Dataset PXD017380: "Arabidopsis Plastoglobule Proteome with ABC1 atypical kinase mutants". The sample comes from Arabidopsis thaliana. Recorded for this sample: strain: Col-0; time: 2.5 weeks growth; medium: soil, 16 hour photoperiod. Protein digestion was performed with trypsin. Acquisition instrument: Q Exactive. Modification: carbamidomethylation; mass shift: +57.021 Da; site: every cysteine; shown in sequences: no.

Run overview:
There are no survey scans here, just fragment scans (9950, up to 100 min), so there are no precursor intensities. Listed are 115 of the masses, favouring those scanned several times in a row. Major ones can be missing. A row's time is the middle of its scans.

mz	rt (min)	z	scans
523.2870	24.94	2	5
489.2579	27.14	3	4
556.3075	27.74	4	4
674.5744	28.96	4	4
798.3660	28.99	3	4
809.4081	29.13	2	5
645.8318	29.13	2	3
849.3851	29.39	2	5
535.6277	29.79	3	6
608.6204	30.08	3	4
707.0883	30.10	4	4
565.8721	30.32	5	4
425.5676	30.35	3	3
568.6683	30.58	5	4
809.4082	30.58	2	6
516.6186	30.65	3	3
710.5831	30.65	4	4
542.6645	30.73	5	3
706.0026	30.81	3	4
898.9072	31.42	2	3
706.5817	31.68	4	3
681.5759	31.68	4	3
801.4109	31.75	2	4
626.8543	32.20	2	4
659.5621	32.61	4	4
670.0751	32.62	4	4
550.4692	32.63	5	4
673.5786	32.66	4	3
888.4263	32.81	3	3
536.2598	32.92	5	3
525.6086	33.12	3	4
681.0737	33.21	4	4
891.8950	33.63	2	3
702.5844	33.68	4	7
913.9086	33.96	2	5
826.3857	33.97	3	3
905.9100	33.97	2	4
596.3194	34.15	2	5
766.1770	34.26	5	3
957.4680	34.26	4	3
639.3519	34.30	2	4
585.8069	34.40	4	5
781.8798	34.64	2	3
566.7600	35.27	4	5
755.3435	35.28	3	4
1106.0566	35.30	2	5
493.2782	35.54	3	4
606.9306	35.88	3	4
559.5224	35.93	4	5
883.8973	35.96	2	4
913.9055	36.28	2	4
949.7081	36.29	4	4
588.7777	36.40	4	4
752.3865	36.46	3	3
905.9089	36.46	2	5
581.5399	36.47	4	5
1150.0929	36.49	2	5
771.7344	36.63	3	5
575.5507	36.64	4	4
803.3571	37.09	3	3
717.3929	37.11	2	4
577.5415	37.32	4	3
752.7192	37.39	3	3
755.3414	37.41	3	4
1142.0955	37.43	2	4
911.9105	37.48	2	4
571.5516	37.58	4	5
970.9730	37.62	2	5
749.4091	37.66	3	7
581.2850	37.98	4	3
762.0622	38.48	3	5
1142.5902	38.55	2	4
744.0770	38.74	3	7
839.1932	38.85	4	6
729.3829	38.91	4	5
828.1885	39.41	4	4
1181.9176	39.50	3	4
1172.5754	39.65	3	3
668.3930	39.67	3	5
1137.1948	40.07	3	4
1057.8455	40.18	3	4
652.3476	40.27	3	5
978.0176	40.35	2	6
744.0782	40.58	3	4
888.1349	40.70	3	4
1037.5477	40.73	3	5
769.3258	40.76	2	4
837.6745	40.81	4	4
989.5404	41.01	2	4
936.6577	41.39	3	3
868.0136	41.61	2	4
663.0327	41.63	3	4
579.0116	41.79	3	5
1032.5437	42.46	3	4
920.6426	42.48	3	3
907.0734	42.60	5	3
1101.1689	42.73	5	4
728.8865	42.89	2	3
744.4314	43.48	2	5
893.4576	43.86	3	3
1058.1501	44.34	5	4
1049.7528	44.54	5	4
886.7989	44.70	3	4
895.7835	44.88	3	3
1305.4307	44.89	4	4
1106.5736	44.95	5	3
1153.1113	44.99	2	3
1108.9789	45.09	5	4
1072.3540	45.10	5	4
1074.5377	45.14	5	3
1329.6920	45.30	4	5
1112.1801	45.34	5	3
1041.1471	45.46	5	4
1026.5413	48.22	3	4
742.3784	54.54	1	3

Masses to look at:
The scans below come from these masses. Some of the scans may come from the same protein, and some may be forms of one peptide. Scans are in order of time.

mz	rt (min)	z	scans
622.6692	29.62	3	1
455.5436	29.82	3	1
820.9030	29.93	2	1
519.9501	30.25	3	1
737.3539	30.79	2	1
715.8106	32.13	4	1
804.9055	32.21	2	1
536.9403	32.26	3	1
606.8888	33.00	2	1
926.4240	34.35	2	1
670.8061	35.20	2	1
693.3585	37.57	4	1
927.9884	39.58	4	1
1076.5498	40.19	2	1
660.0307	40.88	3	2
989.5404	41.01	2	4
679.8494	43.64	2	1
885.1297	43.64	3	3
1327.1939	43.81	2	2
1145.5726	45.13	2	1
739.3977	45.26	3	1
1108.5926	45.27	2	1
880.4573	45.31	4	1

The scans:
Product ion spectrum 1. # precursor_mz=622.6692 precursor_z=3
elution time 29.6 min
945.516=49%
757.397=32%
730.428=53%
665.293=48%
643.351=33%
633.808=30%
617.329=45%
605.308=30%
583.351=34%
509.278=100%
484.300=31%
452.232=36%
Peak labels:
y5 583.351
y6 +F 730.428
y8 +SQ 945.516
b8-H2O²⁺ 452.232
b11-NH3²⁺ 633.808
Ranking:
  QLLHSVQDSQFVHSIK 60%
  other 40%

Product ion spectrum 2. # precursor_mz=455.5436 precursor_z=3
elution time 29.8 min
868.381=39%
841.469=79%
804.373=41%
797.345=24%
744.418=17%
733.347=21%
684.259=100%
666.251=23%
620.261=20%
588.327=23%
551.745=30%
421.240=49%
Peak labels:
y6 684.259
y7 +I 797.345
y8 +A 868.381
y10²⁺ +YA 551.745
y6-CH4SO 620.261
y6-H2O 666.251
y7-CH4SO 733.347
Ranking:
  YVYAAIGDPM(ox)PK plus an aluminium ion in place of three protons (+23.958 Da), site not determined 35%
  other 65%

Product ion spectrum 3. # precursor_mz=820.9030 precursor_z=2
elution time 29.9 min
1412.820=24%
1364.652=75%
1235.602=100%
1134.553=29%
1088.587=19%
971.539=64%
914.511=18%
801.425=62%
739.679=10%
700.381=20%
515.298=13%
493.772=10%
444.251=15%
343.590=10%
Peak labels:
y4 444.251
y5 +A 515.298
y7 +GQ 700.381
y8 +T 801.425
y9 +L 914.511
y10 +G 971.539
y11 +M(diox) 1134.553
y12 +T 1235.602
y13 +E 1364.652
Ranking:
  YLETM(diox)GLTGQATAPR 90%

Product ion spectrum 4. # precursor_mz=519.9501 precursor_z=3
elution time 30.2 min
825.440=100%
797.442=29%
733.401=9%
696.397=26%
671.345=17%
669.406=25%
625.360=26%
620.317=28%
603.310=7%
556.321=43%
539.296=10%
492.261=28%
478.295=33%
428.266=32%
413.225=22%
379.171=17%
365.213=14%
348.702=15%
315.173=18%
Peak labels:
y3 +GM(ox)R 379.171
y4 +L 492.261
y5 +Q 620.317
y6 +I 733.401
b4 478.295
b5 +F 625.360
b6 +A 696.397
b6²⁺ 348.702
b7 +E 825.440
b7²⁺ 413.225
y4-CH4SO 428.266
y5-CH4SO 556.321
y6-CH4SO 669.406
a7 797.442
Ranking:
  RHAIFAEIQLGM(ox)R 99%

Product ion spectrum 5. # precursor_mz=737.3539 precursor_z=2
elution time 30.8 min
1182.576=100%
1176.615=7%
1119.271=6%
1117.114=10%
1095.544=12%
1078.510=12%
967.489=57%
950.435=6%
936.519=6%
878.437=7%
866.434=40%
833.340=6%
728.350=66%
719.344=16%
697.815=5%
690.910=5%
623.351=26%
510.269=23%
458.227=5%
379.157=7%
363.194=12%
Peak labels:
y3 +TSR 363.194
y4 +F 510.269
y5 +L 623.351
y7 +QD 866.434
y8 +T 967.489
y9 +Q 1095.544
y10 +S 1182.576
b3 +QYS 379.157
y9-NH3 1078.510
b7-H2O 833.340
precursor-H2O²⁺ 728.350
internal-TQDL 458.227
Ranking:
  QYSQTQDLFTSR 99%

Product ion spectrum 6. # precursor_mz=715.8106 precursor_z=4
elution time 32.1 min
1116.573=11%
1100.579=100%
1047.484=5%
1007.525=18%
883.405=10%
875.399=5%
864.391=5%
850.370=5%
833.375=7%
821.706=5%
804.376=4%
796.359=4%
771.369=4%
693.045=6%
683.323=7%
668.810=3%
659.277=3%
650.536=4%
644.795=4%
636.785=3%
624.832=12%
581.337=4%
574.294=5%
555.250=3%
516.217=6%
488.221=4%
Peak labels: nothing assigned
Ranking: no reliable match

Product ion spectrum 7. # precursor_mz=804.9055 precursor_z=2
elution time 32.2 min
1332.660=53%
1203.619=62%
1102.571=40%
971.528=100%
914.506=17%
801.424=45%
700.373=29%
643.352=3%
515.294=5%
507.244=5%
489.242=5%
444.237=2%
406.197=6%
Against scan 3, this peptide measures about 32.00 Da lighter. The peaks in common include scan 3's y5, y7, y8, y9 and y10. Shifted by that mass: that scan's y11 to 1102.571, y12 to 1203.619, y13 to 1332.660.
Peak labels:
y5 515.294
y6 +Q 643.352
y7 +G 700.373
y8 +T 801.424
y9 +L 914.506
y10 +G 971.528
y11 +M 1102.571
y12 +T 1203.619
y13 +E 1332.660
b3 +YLE 406.197
b4 +T 507.244
Ranking:
  YLETMGLTGQATAPR 99%

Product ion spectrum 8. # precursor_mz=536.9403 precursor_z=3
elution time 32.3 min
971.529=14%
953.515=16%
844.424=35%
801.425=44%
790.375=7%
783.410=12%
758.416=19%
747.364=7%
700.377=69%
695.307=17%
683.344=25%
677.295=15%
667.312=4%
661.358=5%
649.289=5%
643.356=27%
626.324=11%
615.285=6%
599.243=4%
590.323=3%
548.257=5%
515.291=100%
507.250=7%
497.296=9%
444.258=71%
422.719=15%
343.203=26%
Same neutral mass as scan 7, at another charge and at about the same time. Recurring here: that scan's b4, y5, y6, y7, y8 and y10.
Peak labels:
y4 444.258
y5 +A 515.291
y6 +Q 643.356
y7 +G 700.377
y8 +T 801.425
y10 +GL 971.529
b4 507.250
b6 +MG 695.307
y6-NH3 626.324
y7-NH3 683.344
y8-H2O 783.410
y10-H2O 953.515
b6-H2O 677.295
b7-H2O 790.375
a6 667.312
Ranking:
  YLETMGLTGQATAPR 99%

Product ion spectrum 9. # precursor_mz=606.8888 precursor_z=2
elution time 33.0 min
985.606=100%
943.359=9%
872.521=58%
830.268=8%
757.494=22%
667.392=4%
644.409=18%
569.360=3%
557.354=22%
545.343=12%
Peak labels:
y5 545.343
y6 +V 644.409
y7 +L 757.494
y8 +D 872.521
y9 +I 985.606
y10²⁺ +K 557.354
Ranking:
  VKIDLVTGIVR 99%

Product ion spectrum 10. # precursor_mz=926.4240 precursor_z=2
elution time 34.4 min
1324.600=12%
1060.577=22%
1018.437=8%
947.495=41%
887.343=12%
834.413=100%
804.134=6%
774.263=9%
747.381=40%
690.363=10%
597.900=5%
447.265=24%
Peak labels:
y7 834.413
y8 +L 947.495
b8 1018.437
b7-H2O 887.343
Ranking:
  DSKYNCHLMENIEAK 60%
  other 40%

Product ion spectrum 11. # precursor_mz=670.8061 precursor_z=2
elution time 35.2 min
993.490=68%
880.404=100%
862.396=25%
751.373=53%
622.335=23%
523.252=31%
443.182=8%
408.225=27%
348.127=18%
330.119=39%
Peak labels:
y3 +FNK 408.225
y4 +D 523.252
y7 +EEV 880.404
y8 +L 993.490
b3 +ESM 348.127
y7-H2O 862.396
Ranking:
  ESMLEEVDFNK 99%

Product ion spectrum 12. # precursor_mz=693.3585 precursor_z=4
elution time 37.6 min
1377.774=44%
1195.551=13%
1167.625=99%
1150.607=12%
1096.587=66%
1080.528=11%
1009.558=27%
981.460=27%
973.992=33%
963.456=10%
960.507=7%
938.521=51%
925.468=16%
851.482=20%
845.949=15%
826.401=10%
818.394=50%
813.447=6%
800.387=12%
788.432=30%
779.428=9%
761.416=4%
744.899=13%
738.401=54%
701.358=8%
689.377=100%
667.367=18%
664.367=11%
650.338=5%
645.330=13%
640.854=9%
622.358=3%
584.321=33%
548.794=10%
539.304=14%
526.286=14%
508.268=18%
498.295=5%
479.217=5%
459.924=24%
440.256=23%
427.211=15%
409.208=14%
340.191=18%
Peak labels:
y5 539.304
y6 +Q 667.367
y7 +A 738.401
y8 +I 851.482
y9 +S 938.521
y10 +A 1009.558
y11 +S 1096.587
y11²⁺ 548.794
y12 +A 1167.625
y12²⁺ 584.321
y13²⁺ +I 640.854
y14 +P 1377.774
y14²⁺ 689.377
y14³⁺ 459.924
y16²⁺ +PT 788.432
y17²⁺ +D 845.949
b3 +PIE 340.191
b4 +S 427.211
b5 +V 526.286
b7 +YE 818.394
b8 +Y 981.460
b9 +V 1080.528
b10 +D 1195.551
y6-NH3 650.338
y12-NH3 1150.607
y16-H2O²⁺ 779.428
b4-H2O 409.208
b5-H2O 508.268
b7-H2O 800.387
b8-H2O 963.456
a5 498.295
internal-ESVY 479.217
Ranking:
  PIESVYEYVDPTPIASASIAQVHGAR 99%

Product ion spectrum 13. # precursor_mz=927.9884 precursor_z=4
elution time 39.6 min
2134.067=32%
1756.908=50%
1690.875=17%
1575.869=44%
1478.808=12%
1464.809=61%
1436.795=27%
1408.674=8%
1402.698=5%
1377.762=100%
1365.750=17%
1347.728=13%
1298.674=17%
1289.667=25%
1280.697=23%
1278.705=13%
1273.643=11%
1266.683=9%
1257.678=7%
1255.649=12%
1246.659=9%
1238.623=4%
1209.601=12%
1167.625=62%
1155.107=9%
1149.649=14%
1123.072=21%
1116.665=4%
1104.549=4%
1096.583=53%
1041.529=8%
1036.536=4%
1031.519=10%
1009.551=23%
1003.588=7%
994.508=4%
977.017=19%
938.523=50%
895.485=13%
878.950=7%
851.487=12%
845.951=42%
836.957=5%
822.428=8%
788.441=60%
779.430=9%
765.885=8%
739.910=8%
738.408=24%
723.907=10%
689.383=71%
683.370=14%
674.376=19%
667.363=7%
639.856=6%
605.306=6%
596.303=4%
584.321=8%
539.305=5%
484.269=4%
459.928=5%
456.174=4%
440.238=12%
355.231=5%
Against scan 12, the neutral mass is about 938.52 Da heavier. The peaks in common include that scan's y11, y12, y12²⁺, y14, y14²⁺, y14³⁺, y16²⁺ and y17²⁺. Shifted by that mass: that scan's b3 to 1278.705 (b11 here), b4 to 1365.750 (b12 here), b5 to 1464.809 (b13 here), b7 to 1756.908 (b15 here), b10 to 2134.067 (b18 here).
Peak labels:
y4 440.238
y5 +V 539.305
y6 +Q 667.363
y7 +A 738.408
y8 +I 851.487
y9 +S 938.523
y10 +A 1009.551
y11 +S 1096.583
y12 +A 1167.625
y12²⁺ 584.321
y13 +I 1280.697
y14 +P 1377.762
y14²⁺ 689.383
y14³⁺ 459.928
y15 +T 1478.808
y15²⁺ 739.910
y16 +P 1575.869
y16²⁺ 788.441
y17 +D 1690.875
y17²⁺ 845.951
y18²⁺ +V 895.485
y19²⁺ +Y 977.017
y20²⁺ +E 1041.529
y21²⁺ +Y 1123.072
b3 +ILQ 355.231
b4 +E 484.269
b10 1149.649
b11 +E 1278.705
b11²⁺ 639.856
b12 +S 1365.750
b12²⁺ 683.370
b13 +V 1464.809
b15 +YE 1756.908
b15²⁺ 878.950
b18 +YVD 2134.067
y16-H2O²⁺ 779.430
y17-H2O²⁺ 836.957
b5-NH3 596.303
b12-H2O 1347.728
b12-H2O²⁺ 674.376
b13-H2O²⁺ 723.907
b23-NH3²⁺ 1298.674
internal-YEY 456.174
Ranking:
  ILQEELGRPIESVYEYVDPTPIASASIAQVHGAR 99%

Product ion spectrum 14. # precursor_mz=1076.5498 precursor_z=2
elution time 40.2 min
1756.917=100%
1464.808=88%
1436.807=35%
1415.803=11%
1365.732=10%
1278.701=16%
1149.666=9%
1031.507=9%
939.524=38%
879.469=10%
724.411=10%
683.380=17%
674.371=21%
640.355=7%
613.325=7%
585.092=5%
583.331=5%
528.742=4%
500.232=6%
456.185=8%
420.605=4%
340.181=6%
Compared with scan 13, the neutral mass is about 1556.84 Da lighter. The peaks in common include that scan's b10, b11, b12, b12²⁺, b13 and b15.
Peak labels:
b5 613.325
b8 +LGR 939.524
b10 +PI 1149.666
b11 +E 1278.701
b12 +S 1365.732
b12²⁺ 683.380
b13 +V 1464.808
b15 +YE 1756.917
b12-H2O²⁺ 674.371
a13 1436.807
Ranking:
  ILQEELGRPIESVYEYVD 90%

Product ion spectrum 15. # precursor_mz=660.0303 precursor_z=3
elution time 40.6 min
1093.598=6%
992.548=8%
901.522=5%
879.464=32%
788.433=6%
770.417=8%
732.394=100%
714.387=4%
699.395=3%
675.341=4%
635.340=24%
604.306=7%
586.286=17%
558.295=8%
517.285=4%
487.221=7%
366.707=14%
Peak labels:
y5 635.340
y6 +P 732.394
y7 +F 879.464
y8 +L 992.548
y9 +T 1093.598
b8 788.433
y6-H2O 714.387
b8-H2O 770.417
internal-PPEY 487.221
internal-PPEYV 586.286
Ranking:
  LGQFIASAPTLFPPEYVK 90%

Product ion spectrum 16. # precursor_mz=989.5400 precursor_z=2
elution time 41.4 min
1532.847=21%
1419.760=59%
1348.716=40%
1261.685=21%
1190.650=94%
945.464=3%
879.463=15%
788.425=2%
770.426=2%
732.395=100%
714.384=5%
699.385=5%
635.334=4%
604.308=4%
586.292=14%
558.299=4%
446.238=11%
Same neutral mass as scan 15, at another charge. The peaks in common include scan 15's b8, y5, y6 and y7.
Peak labels:
y5 635.334
y6 +P 732.395
y7 +F 879.463
y10 +PTL 1190.650
y11 +A 1261.685
y12 +S 1348.716
y13 +A 1419.760
y14 +I 1532.847
b4 446.238
b8 788.425
y6-H2O 714.384
b7-H2O 699.385
b8-H2O 770.426
internal-PPEYV 586.292
Ranking:
  LGQFIASAPTLFPPEYVK 90%

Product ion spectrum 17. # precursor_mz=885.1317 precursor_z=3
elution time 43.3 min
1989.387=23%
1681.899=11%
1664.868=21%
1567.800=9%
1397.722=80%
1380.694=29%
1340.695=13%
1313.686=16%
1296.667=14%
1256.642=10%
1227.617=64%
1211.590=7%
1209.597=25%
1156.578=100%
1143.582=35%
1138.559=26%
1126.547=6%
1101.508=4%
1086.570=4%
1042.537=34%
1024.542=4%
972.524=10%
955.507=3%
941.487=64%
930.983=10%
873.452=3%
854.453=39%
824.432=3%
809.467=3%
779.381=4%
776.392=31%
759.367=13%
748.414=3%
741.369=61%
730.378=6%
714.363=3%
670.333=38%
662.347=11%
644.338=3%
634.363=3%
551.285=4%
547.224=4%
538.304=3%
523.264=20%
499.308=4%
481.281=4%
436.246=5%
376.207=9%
Peak labels:
y4 523.264
y5 +F 670.333
y6 +A 741.369
y7 +L 854.453
y8 +S 941.487
y9 +T 1042.537
y10 +N 1156.578
y11 +A 1227.617
y12 +L 1340.695
y13 +G 1397.722
b6 662.347
b7 +N 776.392
b8 +P 873.452
b9 +V 972.524
b10 +N 1086.570
b11 +G 1143.582
b13 +IG 1313.686
y10-H2O 1138.559
y11-H2O 1209.597
y13-NH3 1380.694
y18-NH3²⁺ 930.983
b5-H2O 481.281
b6-H2O 644.338
b7-NH3 759.367
b11-NH3 1126.547
b13-NH3 1296.667
Ranking:
  VLTGQYNPVNGIGLANTSLAFFSNR 99%

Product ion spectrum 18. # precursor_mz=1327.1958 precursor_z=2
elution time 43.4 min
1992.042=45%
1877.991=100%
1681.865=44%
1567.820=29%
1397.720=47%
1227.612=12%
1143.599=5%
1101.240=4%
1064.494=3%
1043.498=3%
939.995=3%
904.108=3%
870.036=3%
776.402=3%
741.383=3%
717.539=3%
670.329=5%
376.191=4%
Same neutral mass as scan 17, in a different charge state and at about the same time. The peaks in common include that scan's b7, b11, y5, y11 and y13.
Peak labels:
y3 +SNR 376.191
y5 +FF 670.329
y11 1227.612
y13 +GL 1397.720
y15 +GI 1567.820
y16 +N 1681.865
y18 +PV 1877.991
y19 +N 1992.042
b7 776.402
b11 1143.599
Ranking:
  VLTGQYNPVNGIGLANTSLAFFSNR 90%

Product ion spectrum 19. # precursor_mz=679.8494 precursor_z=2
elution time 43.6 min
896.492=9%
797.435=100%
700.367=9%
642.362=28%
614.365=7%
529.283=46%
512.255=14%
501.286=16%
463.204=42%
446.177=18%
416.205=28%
Peak labels:
y6 700.367
y7 +P 797.435
y8 +V 896.492
b3 +WFE 463.204
internal-PGFNII 642.362
Ranking:
  WFEVPGFNIIH 80%
  other 20%

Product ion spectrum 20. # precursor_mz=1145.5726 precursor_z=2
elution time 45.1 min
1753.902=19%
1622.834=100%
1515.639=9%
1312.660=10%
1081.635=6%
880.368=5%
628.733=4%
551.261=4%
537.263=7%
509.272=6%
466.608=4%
Peak labels:
y13 1312.660
y16 +PNV 1622.834
y17 +M 1753.902
b6 537.263
a6 509.272
Ranking:
  (pyro)-QTGAPVMPNVFSGFNGVTASVAR 60%
  other 40%

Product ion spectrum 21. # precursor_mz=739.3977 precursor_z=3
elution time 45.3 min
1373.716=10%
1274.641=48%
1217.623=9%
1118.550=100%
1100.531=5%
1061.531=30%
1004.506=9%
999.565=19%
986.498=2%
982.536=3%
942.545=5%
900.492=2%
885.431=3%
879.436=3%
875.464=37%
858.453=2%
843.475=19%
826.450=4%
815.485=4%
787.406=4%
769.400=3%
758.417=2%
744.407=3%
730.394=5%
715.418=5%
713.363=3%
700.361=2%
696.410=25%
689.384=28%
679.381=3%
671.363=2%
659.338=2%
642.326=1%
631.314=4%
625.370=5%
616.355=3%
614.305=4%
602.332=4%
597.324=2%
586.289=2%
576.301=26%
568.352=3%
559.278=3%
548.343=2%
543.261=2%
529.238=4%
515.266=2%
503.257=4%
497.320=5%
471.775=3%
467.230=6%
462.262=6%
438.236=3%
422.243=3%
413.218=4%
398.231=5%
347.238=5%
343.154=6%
Peak labels:
y4 462.262
y5 +N 576.301
y6 +L 689.384
y7 +W 875.464
y7²⁺ 438.236
y8 +E 1004.506
y9 +G 1061.531
y10 +G 1118.550
y11 +V 1217.623
y12 +G 1274.641
y13 +V 1373.716
b6 625.370
b7 +A 696.410
b8 +F 843.475
b9 +V 942.545
b10 +G 999.565
y5-NH3 559.278
y8-H2O 986.498
y10-H2O 1100.531
y15-H2O²⁺ 787.406
b7-NH3 679.381
b8-NH3 826.450
b10-NH3 982.536
a8 815.485
internal-QGVQ 413.218
internal-EWLN 543.261
Ranking:
  LVQGVQAFVGVGGEWLNDLSK 99%

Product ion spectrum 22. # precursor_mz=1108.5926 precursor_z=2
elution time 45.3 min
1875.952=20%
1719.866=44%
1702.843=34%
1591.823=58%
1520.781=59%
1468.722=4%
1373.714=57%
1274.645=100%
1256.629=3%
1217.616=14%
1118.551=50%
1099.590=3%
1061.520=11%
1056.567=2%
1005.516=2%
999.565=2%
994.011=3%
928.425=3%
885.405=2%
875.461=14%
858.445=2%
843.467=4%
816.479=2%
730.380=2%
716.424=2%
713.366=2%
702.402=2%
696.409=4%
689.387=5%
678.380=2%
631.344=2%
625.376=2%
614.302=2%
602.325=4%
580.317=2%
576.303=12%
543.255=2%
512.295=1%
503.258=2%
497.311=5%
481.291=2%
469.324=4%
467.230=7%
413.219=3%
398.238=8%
Same neutral mass as scan 21, at another charge and at about the same time. The peaks in common include that scan's y5, y6, y7, y9, y10, y11, y12 and y13.
Peak labels:
y5 576.303
y6 +L 689.387
y7 +W 875.461
y9 +GE 1061.520
y10 +G 1118.551
y11 +V 1217.616
y12 +G 1274.645
y13 +V 1373.714
y14 +F 1520.781
y15 +A 1591.823
y16 +Q 1719.866
y18 +GV 1875.952
b4 398.238
b5 +V 497.311
b6 +Q 625.376
b7 +A 696.409
b8 +F 843.467
b10 +VG 999.565
y7-NH3 858.445
y12-H2O 1256.629
y16-NH3 1702.843
y19-NH3²⁺ 994.011
b7-H2O 678.380
precursor-H2O²⁺ 1099.590
internal-QGVQ 413.219
internal-EWLN 543.255
Ranking:
  LVQGVQAFVGVGGEWLNDLSK 99%

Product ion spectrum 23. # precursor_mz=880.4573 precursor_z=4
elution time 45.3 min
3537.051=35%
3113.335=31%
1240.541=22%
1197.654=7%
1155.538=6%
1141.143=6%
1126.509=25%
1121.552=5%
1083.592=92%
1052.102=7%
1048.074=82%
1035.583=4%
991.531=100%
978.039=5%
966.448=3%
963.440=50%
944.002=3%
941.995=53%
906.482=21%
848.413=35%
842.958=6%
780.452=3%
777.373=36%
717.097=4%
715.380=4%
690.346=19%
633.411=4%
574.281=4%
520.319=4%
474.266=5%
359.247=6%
Peak labels:
y3 +IAR 359.247
y4 +D 474.266
y6 +SE 690.346
y7 +S 777.373
y8 +A 848.413
y9 +D 963.440
y10 +Y 1126.509
y11 +N 1240.541
b5 520.319
b6 +I 633.411
b7 +M(ox) 780.452
b17²⁺ 906.482
b18²⁺ +A 941.995
b19²⁺ +V 991.531
b20²⁺ +L 1048.074
b21²⁺ +A 1083.592
Ranking:
  ILGVHIM(ox)APNAGELIHEAVLAINYDASSEDIAR 85%
  ILGVHIMSPNAGELIHEAVLAINYDASSEDIAR 10%
Another sequence also explains some of the peaks.

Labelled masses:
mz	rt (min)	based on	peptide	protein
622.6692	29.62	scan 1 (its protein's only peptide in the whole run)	QLLHSVQDSQFVHSIK (uncertain)	BGLU26, if the peptide is right (rests on one peptide)
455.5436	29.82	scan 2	YVYAAIGDPM(ox)PK with an aluminium ion in place of three protons (+23.958 Da) (unlocalised) (only a guess)	CCD4, if the peptide is right
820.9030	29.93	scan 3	YLETM(diox)GLTGQATAPR	At5g05200
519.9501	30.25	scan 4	RHAIFAEIQLGM(ox)R	CCD4
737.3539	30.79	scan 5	QYSQTQDLFTSR	At5g05200
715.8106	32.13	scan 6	unlabelled	-
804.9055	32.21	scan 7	YLETMGLTGQATAPR	At5g05200
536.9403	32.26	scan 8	YLETMGLTGQATAPR	At5g05200
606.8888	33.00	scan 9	VKIDLVTGIVR	CCD4
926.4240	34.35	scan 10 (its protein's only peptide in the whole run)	DSKYNCHLMENIEAK (uncertain)	IPP2, if the peptide is right (rests on one peptide)
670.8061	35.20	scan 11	ESMLEEVDFNK	At5g05200
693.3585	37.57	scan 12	PIESVYEYVDPTPIASASIAQVHGAR	At5g05200
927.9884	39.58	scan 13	ILQEELGRPIESVYEYVDPTPIASASIAQVHGAR	At5g05200
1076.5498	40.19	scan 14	ILQEELGRPIESVYEYVD	At5g05200
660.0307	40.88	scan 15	LGQFIASAPTLFPPEYVK	At5g05200
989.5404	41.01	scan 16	LGQFIASAPTLFPPEYVK	At5g05200
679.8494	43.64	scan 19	WFEVPGFNIIH (uncertain)	CCD4, if the peptide is right
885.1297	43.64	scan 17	VLTGQYNPVNGIGLANTSLAFFSNR	CCD4
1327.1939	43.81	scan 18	VLTGQYNPVNGIGLANTSLAFFSNR	CCD4
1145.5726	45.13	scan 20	(pyro)-QTGAPVMPNVFSGFNGVTASVAR (uncertain)	CCD4, if the peptide is right
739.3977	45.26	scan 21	LVQGVQAFVGVGGEWLNDLSK	At5g05200
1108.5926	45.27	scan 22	LVQGVQAFVGVGGEWLNDLSK	At5g05200
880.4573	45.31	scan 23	ILGVHIM(ox)APNAGELIHEAVLAINYDASSEDIAR	LPD1

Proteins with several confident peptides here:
- Scans 3, 5, 7, 8, 11, 12, 13, 14, 15, 16, 21 and 22: 8 peptides of Uncharacterized aarF domain-containing protein kinase At5g05200, chloroplastic (At5g05200, Q9ASX5). These scans cover residues 46-57, 87-107, 143-160, 180-213, 269-279 and 290-304 of its 540 residues.
- Scans 4, 9, 17 and 18: 3 peptides of Probable carotenoid cleavage dioxygenase 4, chloroplastic (CCD4, O49675). These scans cover residues 223-247, 343-355 and 444-454 of its 595 residues. Scans 2, 19 and 20 may belong here too.